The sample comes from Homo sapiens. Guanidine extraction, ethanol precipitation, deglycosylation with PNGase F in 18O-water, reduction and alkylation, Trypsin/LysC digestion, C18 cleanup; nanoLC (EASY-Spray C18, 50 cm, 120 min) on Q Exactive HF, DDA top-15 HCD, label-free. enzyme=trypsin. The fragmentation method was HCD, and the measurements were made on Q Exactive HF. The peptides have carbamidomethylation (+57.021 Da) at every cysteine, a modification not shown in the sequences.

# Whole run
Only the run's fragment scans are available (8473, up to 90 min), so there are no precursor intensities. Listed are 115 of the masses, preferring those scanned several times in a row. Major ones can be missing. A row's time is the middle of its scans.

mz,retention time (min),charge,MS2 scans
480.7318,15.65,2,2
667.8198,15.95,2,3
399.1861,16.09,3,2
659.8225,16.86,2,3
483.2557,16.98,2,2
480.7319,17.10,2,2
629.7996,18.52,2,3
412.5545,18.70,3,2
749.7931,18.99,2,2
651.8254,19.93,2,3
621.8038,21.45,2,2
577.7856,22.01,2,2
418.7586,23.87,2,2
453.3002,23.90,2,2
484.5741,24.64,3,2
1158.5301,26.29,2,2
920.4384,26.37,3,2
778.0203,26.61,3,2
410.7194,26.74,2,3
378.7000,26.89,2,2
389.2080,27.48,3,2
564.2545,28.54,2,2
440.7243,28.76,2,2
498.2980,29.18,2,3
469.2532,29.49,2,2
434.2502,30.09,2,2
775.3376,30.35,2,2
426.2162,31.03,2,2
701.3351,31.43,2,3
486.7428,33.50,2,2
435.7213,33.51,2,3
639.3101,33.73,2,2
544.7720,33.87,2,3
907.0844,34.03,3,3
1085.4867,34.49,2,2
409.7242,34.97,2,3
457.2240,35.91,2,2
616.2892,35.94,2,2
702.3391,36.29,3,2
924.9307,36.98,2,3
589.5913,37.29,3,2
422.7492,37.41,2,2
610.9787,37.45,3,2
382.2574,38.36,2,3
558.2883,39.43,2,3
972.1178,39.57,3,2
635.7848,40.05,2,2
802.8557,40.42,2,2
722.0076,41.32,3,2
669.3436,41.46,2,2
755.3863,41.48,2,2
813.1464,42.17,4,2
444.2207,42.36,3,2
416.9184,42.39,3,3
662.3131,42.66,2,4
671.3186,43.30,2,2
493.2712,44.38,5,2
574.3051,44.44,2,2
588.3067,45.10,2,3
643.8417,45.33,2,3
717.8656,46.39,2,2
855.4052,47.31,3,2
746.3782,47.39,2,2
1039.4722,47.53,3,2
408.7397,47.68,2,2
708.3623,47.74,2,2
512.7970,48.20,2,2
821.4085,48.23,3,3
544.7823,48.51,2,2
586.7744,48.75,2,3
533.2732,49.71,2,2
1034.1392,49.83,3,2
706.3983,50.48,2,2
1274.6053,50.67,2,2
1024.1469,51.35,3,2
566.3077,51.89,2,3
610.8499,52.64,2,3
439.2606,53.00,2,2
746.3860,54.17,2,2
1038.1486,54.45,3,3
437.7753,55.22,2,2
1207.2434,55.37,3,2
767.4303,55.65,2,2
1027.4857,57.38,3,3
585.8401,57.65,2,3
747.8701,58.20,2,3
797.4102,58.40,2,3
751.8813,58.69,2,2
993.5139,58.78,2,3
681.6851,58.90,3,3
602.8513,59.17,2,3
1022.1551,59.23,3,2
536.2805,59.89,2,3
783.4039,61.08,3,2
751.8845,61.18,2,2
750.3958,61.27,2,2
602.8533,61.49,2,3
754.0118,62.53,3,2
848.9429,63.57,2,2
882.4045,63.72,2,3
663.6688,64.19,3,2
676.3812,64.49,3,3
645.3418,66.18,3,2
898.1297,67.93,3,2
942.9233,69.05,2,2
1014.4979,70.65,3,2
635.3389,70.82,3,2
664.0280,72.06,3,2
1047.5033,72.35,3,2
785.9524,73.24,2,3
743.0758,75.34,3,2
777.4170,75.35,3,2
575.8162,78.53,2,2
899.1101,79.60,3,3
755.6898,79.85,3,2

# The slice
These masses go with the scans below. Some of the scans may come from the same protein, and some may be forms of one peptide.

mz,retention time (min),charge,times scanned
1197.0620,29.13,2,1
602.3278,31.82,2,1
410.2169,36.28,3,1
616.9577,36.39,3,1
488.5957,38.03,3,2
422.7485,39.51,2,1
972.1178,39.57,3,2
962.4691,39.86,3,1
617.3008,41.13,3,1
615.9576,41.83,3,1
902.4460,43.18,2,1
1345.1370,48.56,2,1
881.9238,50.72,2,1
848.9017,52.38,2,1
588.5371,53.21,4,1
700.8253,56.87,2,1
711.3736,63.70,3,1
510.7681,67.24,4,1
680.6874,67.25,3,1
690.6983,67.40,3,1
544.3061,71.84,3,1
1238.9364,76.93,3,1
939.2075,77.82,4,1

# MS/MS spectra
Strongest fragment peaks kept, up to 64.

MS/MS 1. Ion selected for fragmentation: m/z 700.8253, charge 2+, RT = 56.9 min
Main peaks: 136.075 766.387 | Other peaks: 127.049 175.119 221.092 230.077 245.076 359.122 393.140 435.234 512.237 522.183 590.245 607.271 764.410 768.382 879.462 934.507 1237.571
Plausible peptides: {"YGGDEIPFSPYR": "95%"}
Peak labels: y1 = 175.12; y3 = 435.23; y6 = 766.39; b2 = 221.09; b4 = 393.14; b5 = 522.18; int GGD = 230.08; int DE = 245.08; int GGDE = 359.12; immonium Y = 136.08

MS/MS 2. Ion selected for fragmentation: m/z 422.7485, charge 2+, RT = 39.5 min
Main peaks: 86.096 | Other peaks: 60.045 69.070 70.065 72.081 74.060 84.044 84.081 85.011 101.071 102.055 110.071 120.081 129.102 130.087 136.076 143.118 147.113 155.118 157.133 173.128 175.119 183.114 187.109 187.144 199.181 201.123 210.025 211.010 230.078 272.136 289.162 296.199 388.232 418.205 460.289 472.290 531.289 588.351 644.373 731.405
Plausible peptides: {"LSILENR": "99%"}
Peak labels: y1 = 175.12; y2 = 289.16; y3 = 418.21; y4 = 531.29; y5 = 644.37; y6 = 731.41; b2 = 201.12; y2-NH3 = 272.14; b2-H2O = 183.11; b3-H2O = 296.20; a2 = 173.13; immonium S = 60.05; immonium E-H2O = 84.04; immonium L/I = 86.10; immonium E = 102.06

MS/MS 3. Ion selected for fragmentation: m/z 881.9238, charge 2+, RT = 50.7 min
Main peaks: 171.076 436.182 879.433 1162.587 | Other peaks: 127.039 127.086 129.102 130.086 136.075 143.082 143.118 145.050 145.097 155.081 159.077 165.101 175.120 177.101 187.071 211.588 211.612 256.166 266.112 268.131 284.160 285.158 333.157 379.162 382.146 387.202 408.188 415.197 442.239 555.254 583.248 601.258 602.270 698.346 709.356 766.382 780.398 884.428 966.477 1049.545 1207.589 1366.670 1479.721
Plausible peptides: {"EGPP(+15.99)GFP(+15.99)GLP(+15.99)GPP(+15.99)GPP(+15.99)GR": "65%"}
Peak labels: y1 = 175.12; y4 = 442.24; y7 = 709.36; y8 = 766.38; y9 = 879.43; y11 = 1049.55; y12 = 1162.59; y14 = 1366.67; y15 = 1479.72; b2 = 187.07; b6 = 601.26; b9 = 884.43; b3-H2O = 266.11; b4-H2O = 379.16; b5-H2O = 436.18; b6-H2O = 583.25; a2 = 159.08; int GP-CO = 127.09; int P(+15.99)G-CO = 143.08; int GP = 155.08; int P(+15.99)G = 171.08; int GPP(+15.99) = 268.13; int P(+15.99)GL = 284.16; int PP(+15.99)GF = 415.20

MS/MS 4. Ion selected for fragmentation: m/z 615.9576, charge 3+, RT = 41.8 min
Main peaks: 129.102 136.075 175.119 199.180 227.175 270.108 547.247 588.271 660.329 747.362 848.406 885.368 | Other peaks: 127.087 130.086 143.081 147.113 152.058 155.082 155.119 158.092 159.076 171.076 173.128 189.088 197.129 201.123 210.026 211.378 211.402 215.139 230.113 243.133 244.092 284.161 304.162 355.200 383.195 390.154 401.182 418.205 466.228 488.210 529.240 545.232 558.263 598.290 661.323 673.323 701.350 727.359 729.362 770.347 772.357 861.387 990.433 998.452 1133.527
Plausible peptides: {"RESDGAPGDLTSLENER": "99%"}
Peak labels: y1 = 175.12; y2 = 304.16; y3 = 418.21; y4 = 547.25; y5 = 660.33; y6 = 747.36; y7 = 848.41; b4 = 488.21; b5 = 545.23; b8 = 770.35; b9 = 885.37; b10 = 998.45; y1-NH3 = 158.09; y3-NH3 = 401.18; y4-H2O = 529.24; y10-H2O 2+ = 558.26; int PG-CO = 127.09; int PG = 155.08; int TS-H2O = 171.08; int SL-CO = 173.13; int TS = 189.09; int LT-H2O = 197.13; int SL = 201.12; int LT = 215.14; int LE = 243.13; int EN = 244.09; int PGD = 270.11; int PGDL = 383.20

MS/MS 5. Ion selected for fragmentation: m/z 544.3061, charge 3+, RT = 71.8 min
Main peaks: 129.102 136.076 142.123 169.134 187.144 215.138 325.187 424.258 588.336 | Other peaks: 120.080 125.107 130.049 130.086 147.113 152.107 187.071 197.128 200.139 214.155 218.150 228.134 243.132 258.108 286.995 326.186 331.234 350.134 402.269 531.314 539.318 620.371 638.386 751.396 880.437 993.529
Plausible peptides: {"LTPVQVLEYGEAIAK": "99%"}
Peak labels: y1 = 147.11; y2 = 218.15; y3 = 331.23; y4 = 402.27; y5 = 531.31; y6 = 588.34; y7 = 751.40; y8 = 880.44; y9 = 993.53; b2 = 215.14; b5 = 539.32; b6 = 638.39; y1-H2O = 129.10; y1-NH3 = 130.09; y2-H2O = 200.14; b2-H2O = 197.13; b6-H2O = 620.37; a2 = 187.14; int GE = 187.07; int VQ = 228.13; int LE = 243.13; int GEA = 258.11; int PVQ = 325.19; int EYG = 350.13; int PVQV = 424.26; immonium Y = 136.08

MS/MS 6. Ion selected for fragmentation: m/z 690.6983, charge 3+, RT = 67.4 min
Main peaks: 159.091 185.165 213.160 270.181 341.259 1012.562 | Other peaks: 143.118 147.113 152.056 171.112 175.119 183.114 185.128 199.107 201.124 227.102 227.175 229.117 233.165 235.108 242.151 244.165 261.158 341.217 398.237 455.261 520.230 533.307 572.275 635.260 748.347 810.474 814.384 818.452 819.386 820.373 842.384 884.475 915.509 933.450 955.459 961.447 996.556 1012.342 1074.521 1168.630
Plausible peptides: {"RVSNDNQFLWELIGGPPK": "99%"}
Peak labels: y1 = 147.11; y2 = 244.17; y3 = 341.22; y3 2+ = 171.11; y4 = 398.24; y5 = 455.26; y8 = 810.47; y9 = 996.56; b5 = 572.28; b7 = 814.38; b8 = 961.45; b9 = 1074.52; a8 = 933.45; immonium W = 159.09
Likely also present: VLGVPPPQIFWK, 2+, precursor 690.91. Ions: b2 = 213.16; b3 = 270.18; y6 = 818.45; y7 = 915.51; y8 = 1012.56

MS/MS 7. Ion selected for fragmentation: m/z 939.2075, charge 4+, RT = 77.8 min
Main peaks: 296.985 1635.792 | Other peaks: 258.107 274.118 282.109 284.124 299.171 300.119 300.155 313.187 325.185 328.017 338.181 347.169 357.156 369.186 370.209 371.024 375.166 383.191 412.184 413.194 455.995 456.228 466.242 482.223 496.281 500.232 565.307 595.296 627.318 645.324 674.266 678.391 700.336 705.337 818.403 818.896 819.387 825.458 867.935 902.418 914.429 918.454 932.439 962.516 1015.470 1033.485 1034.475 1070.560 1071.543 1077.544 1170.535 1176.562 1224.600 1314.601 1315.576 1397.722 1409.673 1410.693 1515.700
Plausible peptides: {"LGELTMTDATPDSLSLSWTVPEGQFDHFLVQYR": "99%"}
Peak labels: y2 = 338.18; y3 = 466.24; y4 = 565.31; y5 = 678.39; y6 = 825.46; y7 = 962.52; y8 = 1077.54; y9 = 1224.60; y13 = 1635.79; y13 2+ = 818.40; y14 2+ = 867.94; y15 2+ = 918.45; b3 = 300.16; b6 = 645.32; b9 = 932.44; b10 = 1033.49; b5-H2O = 496.28; b6-H2O = 627.32; b9-H2O = 914.43; b10-H2O = 1015.47; b13-H2O = 1314.60; int SW = 274.12; int PDS-H2O = 282.11; int PEG = 284.12; int PDS = 300.12; int SWT-H2O = 357.16; int SWT = 375.17; int VPEG = 383.19; int PEGQ = 412.18; int PDSLS = 500.23

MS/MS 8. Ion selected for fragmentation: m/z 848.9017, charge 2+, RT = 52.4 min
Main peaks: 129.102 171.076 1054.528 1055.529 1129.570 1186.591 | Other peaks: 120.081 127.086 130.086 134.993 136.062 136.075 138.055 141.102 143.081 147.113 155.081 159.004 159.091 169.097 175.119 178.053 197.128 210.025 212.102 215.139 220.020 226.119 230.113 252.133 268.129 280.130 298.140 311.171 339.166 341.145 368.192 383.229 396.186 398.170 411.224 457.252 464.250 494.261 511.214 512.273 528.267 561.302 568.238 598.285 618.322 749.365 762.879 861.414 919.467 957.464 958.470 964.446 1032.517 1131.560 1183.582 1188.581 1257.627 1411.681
Plausible peptides: {"AGPGDRDPPTRGEESR": "70%"}
Peak labels: y1 = 175.12; b3 = 226.12; b5 = 398.17; b10 = 964.45

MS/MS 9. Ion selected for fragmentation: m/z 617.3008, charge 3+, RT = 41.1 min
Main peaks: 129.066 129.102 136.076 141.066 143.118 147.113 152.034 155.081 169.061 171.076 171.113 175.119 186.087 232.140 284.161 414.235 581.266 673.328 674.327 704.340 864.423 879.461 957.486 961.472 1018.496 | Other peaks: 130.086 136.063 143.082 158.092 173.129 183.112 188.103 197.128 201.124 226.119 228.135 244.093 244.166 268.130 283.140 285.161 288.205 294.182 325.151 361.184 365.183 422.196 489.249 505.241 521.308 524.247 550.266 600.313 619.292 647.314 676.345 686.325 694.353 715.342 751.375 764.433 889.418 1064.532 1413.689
Plausible peptides: {"GQPGPP(+15.99)GPQGPP(+15.99)GIGYEGR": "60%", "GQP(+15.99)GPPGPQGPP(+15.99)GIGYEGR": "20%"}
Peak labels under the best match: y1 = 175.12; y2 = 232.14; y3 = 361.18; y4 = 524.25; y5 = 581.27; y6 = 694.35; y7 = 751.38; y8 = 864.42; y9 = 961.47; y10 = 1018.50; y14 = 1413.69; b2 = 186.09; b3 = 283.14; b6 = 550.27; b8 = 704.34; b10 = 889.42; y6-H2O = 676.35; b2-NH3 = 169.06; b8-H2O = 686.33; a2 = 158.09; int P(+15.99)G-CO = 143.08; int GI-CO = 143.12; int PG = 155.08; int P(+15.99)G = 171.08; int GI = 171.11; int QP = 226.12; int GIG = 228.14; int GPP(+15.99) = 268.13; int P(+15.99)GI = 284.16; int GPP(+15.99)G = 325.15; int PGPP(+15.99) = 365.18; immonium Y = 136.08

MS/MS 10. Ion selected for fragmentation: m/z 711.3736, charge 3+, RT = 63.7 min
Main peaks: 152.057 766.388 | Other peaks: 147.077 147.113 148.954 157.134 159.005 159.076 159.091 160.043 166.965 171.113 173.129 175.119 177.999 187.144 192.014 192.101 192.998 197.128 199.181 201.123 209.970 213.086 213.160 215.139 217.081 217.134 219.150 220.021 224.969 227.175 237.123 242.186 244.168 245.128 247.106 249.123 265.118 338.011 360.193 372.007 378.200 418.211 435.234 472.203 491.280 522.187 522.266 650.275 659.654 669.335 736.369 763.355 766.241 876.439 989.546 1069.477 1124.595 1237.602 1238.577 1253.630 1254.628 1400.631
Against scan 1, the neutral mass is about 731.46 Da heavier. The peaks in common include scan 1's y1, y3 and y6. Shifted by that mass: that scan's b4 to 1124.60 (b10 here), b5 to 1253.63 (b11 here).
Plausible peptides: {"YTILIKYGGDEIPFSPYR": "99%"}
Peak labels: y1 = 175.12; y3 = 435.23; y4 = 522.27; y5 = 669.34; y6 = 766.39; y11 = 1237.60; y12 = 1400.63; b2 = 265.12; b3 = 378.20; b4 = 491.28; b10 = 1124.60; b11 = 1253.63; y3-NH3 = 418.21; b2-H2O = 247.11; b3-H2O = 360.19; a2 = 237.12; int TI-CO = 187.14; int TI-H2O = 197.13; int IL-CO = 199.18; int TI = 215.14; int PF-CO = 217.13; int IL = 227.18; int IK = 242.19; int PF = 245.13; b11 iso1 = 1254.63

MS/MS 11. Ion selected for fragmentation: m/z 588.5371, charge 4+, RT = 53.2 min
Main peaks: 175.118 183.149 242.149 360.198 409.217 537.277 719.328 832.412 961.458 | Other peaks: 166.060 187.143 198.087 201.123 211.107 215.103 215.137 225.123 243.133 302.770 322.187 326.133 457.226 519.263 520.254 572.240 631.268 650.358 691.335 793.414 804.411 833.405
Plausible peptides: {"LQEEMLQREEAENTLQSFR": "90%"}
Peak labels: y1 = 175.12; y2 = 322.19; y3 = 409.22; y4 = 537.28; y5 = 650.36; b2 = 242.15; b5 = 631.27; y4-H2O = 519.26; y4-NH3 = 520.25; b2-NH3 = 225.12; int TL-CO = 187.14; int TL = 215.14

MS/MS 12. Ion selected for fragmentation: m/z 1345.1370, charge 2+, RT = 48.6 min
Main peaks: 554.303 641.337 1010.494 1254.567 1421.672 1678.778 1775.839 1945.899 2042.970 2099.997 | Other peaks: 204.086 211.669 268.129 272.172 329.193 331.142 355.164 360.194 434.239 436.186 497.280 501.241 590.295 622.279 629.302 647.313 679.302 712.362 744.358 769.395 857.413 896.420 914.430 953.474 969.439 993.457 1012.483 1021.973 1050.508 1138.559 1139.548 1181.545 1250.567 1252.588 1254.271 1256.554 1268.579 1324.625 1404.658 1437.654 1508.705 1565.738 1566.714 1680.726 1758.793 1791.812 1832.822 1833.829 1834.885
Plausible peptides: {"GFSGLQGPP(+15.99)GPP(+15.99)GSPGEQGPSGASGPAGPR": "90%"}
Peak labels: y2 = 272.17; y3 = 329.19; y5 = 497.28; y6 = 554.30; y7 = 641.34; y8 = 712.36; y9 = 769.40; y11 = 953.47; y12 = 1010.49; y13 = 1138.56; y15 = 1324.63; y16 = 1421.67; y17 = 1508.71; y18 = 1565.74; y19 = 1678.78; y20 = 1775.84; y21 = 1832.82; y22 = 1945.90; y23 = 2042.97; y23 2+ = 1021.97; y24 = 2100.00; y24 2+ = 1050.51; b6 = 590.30; b7 = 647.31; b8 = 744.36; b9 = 857.41; b10 = 914.43; b13 = 1181.55; b14 = 1268.58; b20 = 1833.83; y12-NH3 = 993.46; y20-NH3 = 1758.79; b4-H2O = 331.14; b7-H2O = 629.30; b10-H2O = 896.42; b14-H2O = 1250.57; b16-H2O = 1404.66; int GPP(+15.99) = 268.13

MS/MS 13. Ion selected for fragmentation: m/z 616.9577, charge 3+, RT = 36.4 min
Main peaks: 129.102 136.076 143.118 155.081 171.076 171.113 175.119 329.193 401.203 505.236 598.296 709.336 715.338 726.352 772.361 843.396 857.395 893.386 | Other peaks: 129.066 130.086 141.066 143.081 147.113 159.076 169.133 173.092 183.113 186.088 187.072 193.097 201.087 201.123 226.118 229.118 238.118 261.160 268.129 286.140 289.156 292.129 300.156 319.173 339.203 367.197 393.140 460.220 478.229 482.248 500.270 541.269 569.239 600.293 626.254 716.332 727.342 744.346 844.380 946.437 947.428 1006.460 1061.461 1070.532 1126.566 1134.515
Plausible peptides: {"GPP(+15.99)GPM(+15.99)GPP(+15.99)GLAGPP(+15.99)GESGR": "25%", "GPP(+15.99)GP(+15.99)MGPP(+15.99)GLAGPP(+15.99)GESGR": "25%", "GP(+15.99)P(+15.99)GPMGPP(+15.99)GLAGPP(+15.99)GESGR": "10%"}
Peak labels under the best match: y1 = 175.12; y3 = 319.17; y5 = 505.24; y7 = 715.34; y8 = 772.36; y9 = 843.40; b2 = 155.08; b3 = 268.13; b6 = 569.24; b7 = 626.25; b10 = 893.39; b11 = 1006.46; b13 = 1134.52; b13-CH4SO = 1070.53; int AGP = 226.12; int LAGP = 339.20

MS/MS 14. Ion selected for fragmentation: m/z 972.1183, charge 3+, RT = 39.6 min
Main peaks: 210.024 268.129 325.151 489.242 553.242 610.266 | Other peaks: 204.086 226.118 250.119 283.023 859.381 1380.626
Plausible peptides: {"GPP(+15.99)GPMGPP(+15.99)GLAGPPGESGREGAP(+15.99)GAEGSP(+15.99)GR": "20%", "GPP(+15.99)GPMGPPGLAGPP(+15.99)GESGREGAP(+15.99)GAEGSP(+15.99)GR": "15%"}
Peak labels under the best match: y5 = 489.24; y9 = 859.38; y30 2+ = 1380.63; b3 = 268.13; b4 = 325.15; b6 = 553.24; b7 = 610.27; b3-H2O = 250.12; int AGP = 226.12

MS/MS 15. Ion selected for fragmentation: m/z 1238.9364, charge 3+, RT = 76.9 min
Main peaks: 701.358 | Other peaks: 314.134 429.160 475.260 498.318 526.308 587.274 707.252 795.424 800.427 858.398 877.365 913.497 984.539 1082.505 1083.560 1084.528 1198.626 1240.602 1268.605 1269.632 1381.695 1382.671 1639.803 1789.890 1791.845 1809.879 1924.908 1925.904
Plausible peptides: {"RQQLPGN(+0.98)ATDWIWAGLDPDTDYDVALVPESNVR picked at isotope +2": "90%"}
Peak labels: y4 = 475.26; y6 = 701.36; y7 = 800.43; y8 = 913.50; y9 = 984.54; y11 = 1198.63; y16 = 1789.89; b4 = 526.31; b7 = 795.42; b10 = 1082.51; b11 = 1268.61; b12 = 1381.70; y5-NH3 = 587.27; a4 = 498.32; a11 = 1240.60; int PDT = 314.13; int DPDT = 429.16; int PDTDYD = 707.25

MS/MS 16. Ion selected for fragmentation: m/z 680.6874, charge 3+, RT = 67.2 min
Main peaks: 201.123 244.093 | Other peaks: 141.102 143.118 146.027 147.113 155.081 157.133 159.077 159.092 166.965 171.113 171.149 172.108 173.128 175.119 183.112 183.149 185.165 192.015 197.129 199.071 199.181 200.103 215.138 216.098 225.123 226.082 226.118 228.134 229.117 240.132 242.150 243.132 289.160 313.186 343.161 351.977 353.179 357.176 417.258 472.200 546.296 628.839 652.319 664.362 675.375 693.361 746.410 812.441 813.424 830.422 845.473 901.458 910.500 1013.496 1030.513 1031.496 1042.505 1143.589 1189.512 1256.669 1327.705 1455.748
Plausible peptides: {"DLNELQALIEAHFENRK": "99%"}
Peak labels: y1 = 147.11; y3 = 417.26; y4 = 546.30; y5 = 693.36; y6 = 830.42; y7 = 901.46; y8 = 1030.51; y9 = 1143.59; y10 = 1256.67; y10 2+ = 628.84; y11 = 1327.71; y11 2+ = 664.36; y12 = 1455.75; b2 = 229.12; b3 = 343.16; b4 = 472.20; a2 = 201.12; int QA-CO = 172.11; int QA = 200.10; int EL-CO = 215.14; int NE-CO = 216.10; int EL-H2O = 225.12; int NE-H2O = 226.08; int LN = 228.13; int LQ = 242.15; int EL = 243.13; int NE = 244.09; int LQA = 313.19; int LNE = 357.18

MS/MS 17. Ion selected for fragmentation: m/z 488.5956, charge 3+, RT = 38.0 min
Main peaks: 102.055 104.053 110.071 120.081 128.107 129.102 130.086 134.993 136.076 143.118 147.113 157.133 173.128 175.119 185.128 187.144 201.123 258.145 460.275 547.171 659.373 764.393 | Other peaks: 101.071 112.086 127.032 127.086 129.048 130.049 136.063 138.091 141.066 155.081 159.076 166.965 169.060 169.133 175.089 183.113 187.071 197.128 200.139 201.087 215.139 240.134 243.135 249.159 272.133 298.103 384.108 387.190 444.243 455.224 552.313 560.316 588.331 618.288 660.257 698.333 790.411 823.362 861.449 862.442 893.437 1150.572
Plausible peptides: {"VTISGLEPDNKYK": "99%"}
Peak labels: y1 = 147.11; y4 = 552.31; y6 = 764.39; y7 = 893.44; y10 = 1150.57; b2 = 201.12; y1-H2O = 129.10; y1-NH3 = 130.09; b2-H2O = 183.11; a2 = 173.13; int ISG-H2O = 240.13; int ISG = 258.15; int SGLE = 387.19; int PDNK = 455.22; int PDNKY = 618.29; immonium E = 102.06; immonium Y = 136.08

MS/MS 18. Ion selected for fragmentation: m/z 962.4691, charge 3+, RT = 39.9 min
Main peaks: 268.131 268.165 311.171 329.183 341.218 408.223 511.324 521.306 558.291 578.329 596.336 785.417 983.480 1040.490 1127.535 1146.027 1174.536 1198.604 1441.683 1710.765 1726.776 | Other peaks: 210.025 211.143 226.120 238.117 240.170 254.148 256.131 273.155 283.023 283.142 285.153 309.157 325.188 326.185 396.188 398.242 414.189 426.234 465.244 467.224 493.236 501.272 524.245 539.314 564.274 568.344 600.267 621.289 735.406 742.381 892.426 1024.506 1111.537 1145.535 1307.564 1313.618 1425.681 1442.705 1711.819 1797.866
Plausible peptides: {"GLTGPIGPP(+15.99)GPAGAP(+15.99)GDKGESGPSGP(+15.99)AGPTGAR": "30%"}
Peak labels: y5 = 501.27; y6 = 558.29; y8 = 742.38; y11 = 983.48; y13 = 1127.54; y13 2+ = 564.27; y15 = 1313.62; y16 = 1441.68; y19 = 1726.78; y20 = 1797.87; y24 2+ = 1040.49; y26 2+ = 1145.54; b4 = 329.18; b5 = 426.23; b6 = 539.31; b7 = 596.34; b3-H2O = 254.15; b4-H2O = 311.17; b5-H2O = 408.22; b6-H2O = 521.31; b7-H2O = 578.33; a6 = 511.32; a7 = 568.34; int PI = 211.14; int GPI = 268.17; int GPIG = 325.19; int P(+15.99)GPAG = 396.19; int P(+15.99)GPAGA = 467.22; int PP(+15.99)GPAG = 493.24

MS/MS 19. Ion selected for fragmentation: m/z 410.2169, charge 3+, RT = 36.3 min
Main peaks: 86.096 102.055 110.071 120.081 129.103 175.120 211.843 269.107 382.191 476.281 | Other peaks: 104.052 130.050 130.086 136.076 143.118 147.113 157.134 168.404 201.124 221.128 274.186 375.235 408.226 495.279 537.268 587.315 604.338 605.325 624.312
Plausible peptides: {"MHLLEETTVR": "99%"}
Peak labels: y1 = 175.12; y2 = 274.19; y3 = 375.24; y4 = 476.28; y5 = 605.33; b2 = 269.11; b3 = 382.19; b4 = 495.28; b5 = 624.31; y5-H2O = 587.32; int TV = 201.12; immonium L/I = 86.10; immonium E = 102.06; immonium M = 104.05; immonium H = 110.07

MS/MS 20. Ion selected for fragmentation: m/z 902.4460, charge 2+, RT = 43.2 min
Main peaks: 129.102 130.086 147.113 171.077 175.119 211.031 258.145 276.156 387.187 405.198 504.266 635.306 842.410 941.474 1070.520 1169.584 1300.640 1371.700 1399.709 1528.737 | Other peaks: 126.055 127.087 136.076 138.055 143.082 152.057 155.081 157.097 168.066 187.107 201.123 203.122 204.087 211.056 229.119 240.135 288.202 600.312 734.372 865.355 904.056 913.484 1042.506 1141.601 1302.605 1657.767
Plausible peptides: {"RGSIGENQVEVMVEEK": "99%"}
Peak labels: y1 = 147.11; y2 = 276.16; y3 = 405.20; y4 = 504.27; y5 = 635.31; y6 = 734.37; b6 = 600.31; b8 = 842.41; b9 = 941.47; b10 = 1070.52; b11 = 1169.58; b12 = 1300.64; b13 = 1399.71; b14 = 1528.74; b15 = 1657.77; y1-H2O = 129.10; y1-NH3 = 130.09; y2-H2O = 258.15; y3-H2O = 387.19; a9 = 913.48; a11 = 1141.60; a13 = 1371.70; int SI = 201.12; int VE = 229.12

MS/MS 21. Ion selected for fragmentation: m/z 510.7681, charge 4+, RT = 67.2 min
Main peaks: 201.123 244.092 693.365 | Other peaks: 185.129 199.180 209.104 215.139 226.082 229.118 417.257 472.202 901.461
Same neutral mass as scan 16, in a different charge state and at about the same time. Shared peaks include that scan's b2, b4, y3, y5 and y7.
Plausible peptides: {"DLNELQALIEAHFENRK": "90%"}
Peak labels: y3 = 417.26; y5 = 693.37; y7 = 901.46; b2 = 229.12; b4 = 472.20; a2 = 201.12; int AL = 185.13; int AH = 209.10; int NE-H2O = 226.08; int NE = 244.09

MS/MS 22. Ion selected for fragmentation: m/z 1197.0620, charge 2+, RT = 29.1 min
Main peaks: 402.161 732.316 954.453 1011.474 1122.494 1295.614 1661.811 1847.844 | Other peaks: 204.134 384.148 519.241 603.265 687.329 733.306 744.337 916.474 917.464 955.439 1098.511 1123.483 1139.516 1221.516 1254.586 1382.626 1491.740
Plausible peptides: unknown

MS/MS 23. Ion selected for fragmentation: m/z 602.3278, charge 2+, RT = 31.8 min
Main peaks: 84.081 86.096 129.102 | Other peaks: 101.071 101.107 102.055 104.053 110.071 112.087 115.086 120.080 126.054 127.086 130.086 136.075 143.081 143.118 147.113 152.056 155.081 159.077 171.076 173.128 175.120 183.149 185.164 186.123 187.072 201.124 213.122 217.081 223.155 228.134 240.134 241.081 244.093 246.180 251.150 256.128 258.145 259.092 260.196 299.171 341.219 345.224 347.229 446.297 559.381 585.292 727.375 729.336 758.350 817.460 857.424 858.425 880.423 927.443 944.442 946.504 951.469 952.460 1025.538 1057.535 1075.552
Plausible peptides: {"KEEEELVSLK": "99%"}
Peak labels: y1 = 147.11; y2 = 260.20; y3 = 347.23; y4 = 446.30; y5 = 559.38; y7 = 817.46; y8 = 946.50; y9 = 1075.55; b2 = 258.15; b6 = 758.35; b7 = 857.42; b9 = 1057.54; y1-H2O = 129.10; y1-NH3 = 130.09; b2-H2O = 240.13; a1 = 101.11; immonium K-NH3 = 84.08; immonium L/I = 86.10; immonium E = 102.06

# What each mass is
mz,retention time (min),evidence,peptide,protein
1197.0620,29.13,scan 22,unassigned,-
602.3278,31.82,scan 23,KEEEELVSLK,TNNT2
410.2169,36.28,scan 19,MHLLEETTVR,TNXB
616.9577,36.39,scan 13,GPP(+15.99)GPM(+15.99)GPP(+15.99)GLAGPP(+15.99)GESGR (only a guess),"COL1A1, if the peptide is right"
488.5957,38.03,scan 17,VTISGLEPDNKYK,TNXB
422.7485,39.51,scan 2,LSILENR,LAMA5
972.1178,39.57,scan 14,GPP(+15.99)GPMGPP(+15.99)GLAGPPGESGREGAP(+15.99)GAEGSP(+15.99)GR (only a guess),"COL1A1, if the peptide is right"
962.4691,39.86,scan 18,GLTGPIGPP(+15.99)GPAGAP(+15.99)GDKGESGPSGP(+15.99)AGPTGAR (only a guess),"COL1A1, if the peptide is right"
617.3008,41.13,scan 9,GQPGPP(+15.99)GPQGPP(+15.99)GIGYEGR (uncertain),"COL18A1, if the peptide is right"
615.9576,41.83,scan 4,RESDGAPGDLTSLENER,SORBS1
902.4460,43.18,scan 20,RGSIGENQVEVMVEEK,CALD1
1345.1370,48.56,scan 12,GFSGLQGPP(+15.99)GPP(+15.99)GSPGEQGPSGASGPAGPR,COL1A1
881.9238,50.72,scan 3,EGPP(+15.99)GFP(+15.99)GLP(+15.99)GPP(+15.99)GPP(+15.99)GR (uncertain),"COL18A1, if the peptide is right"
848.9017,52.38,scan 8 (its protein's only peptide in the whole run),AGPGDRDPPTRGEESR (uncertain),"FXR2, if the peptide is right (rests on one peptide)"
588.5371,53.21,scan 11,LQEEMLQREEAENTLQSFR,VIM
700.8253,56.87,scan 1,YGGDEIPFSPYR,FLNA
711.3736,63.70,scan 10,YTILIKYGGDEIPFSPYR,FLNA
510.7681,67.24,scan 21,DLNELQALIEAHFENRK,TNNT2
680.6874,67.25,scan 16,DLNELQALIEAHFENRK,TNNT2
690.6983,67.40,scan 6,RVSNDNQFLWELIGGPPK,THBS2
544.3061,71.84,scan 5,LTPVQVLEYGEAIAK,SORBS1
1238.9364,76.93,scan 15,RQQLPGN(+0.98)ATDWIWAGLDPDTDYDVALVPESNVR picked at isotope +2,VWA1
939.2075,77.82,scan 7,LGELTMTDATPDSLSLSWTVPEGQFDHFLVQYR,TNXB

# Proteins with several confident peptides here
- Scans 1 and 10: 2 peptides of Filamin-A (FLNA, P21333). These scans cover residues 1616-1633 of its 2647 residues.
- Scans 4 and 5: 2 peptides of Sorbin and SH3 domain-containing protein 1 (SORBS1, Q9BX66). These scans cover residues 663-679 and 861-875 of its 1292 residues.
- Scans 7, 17 and 19: 3 peptides of Tenascin-X (TNXB, P22105). These scans cover residues 757-766, 2356-2368 and 2631-2663 of its 4244 residues.
- Scans 16, 21 and 23: 2 peptides of Troponin T, cardiac muscle (TNNT2, P45379). These scans cover residues 108-134 of its 298 residues.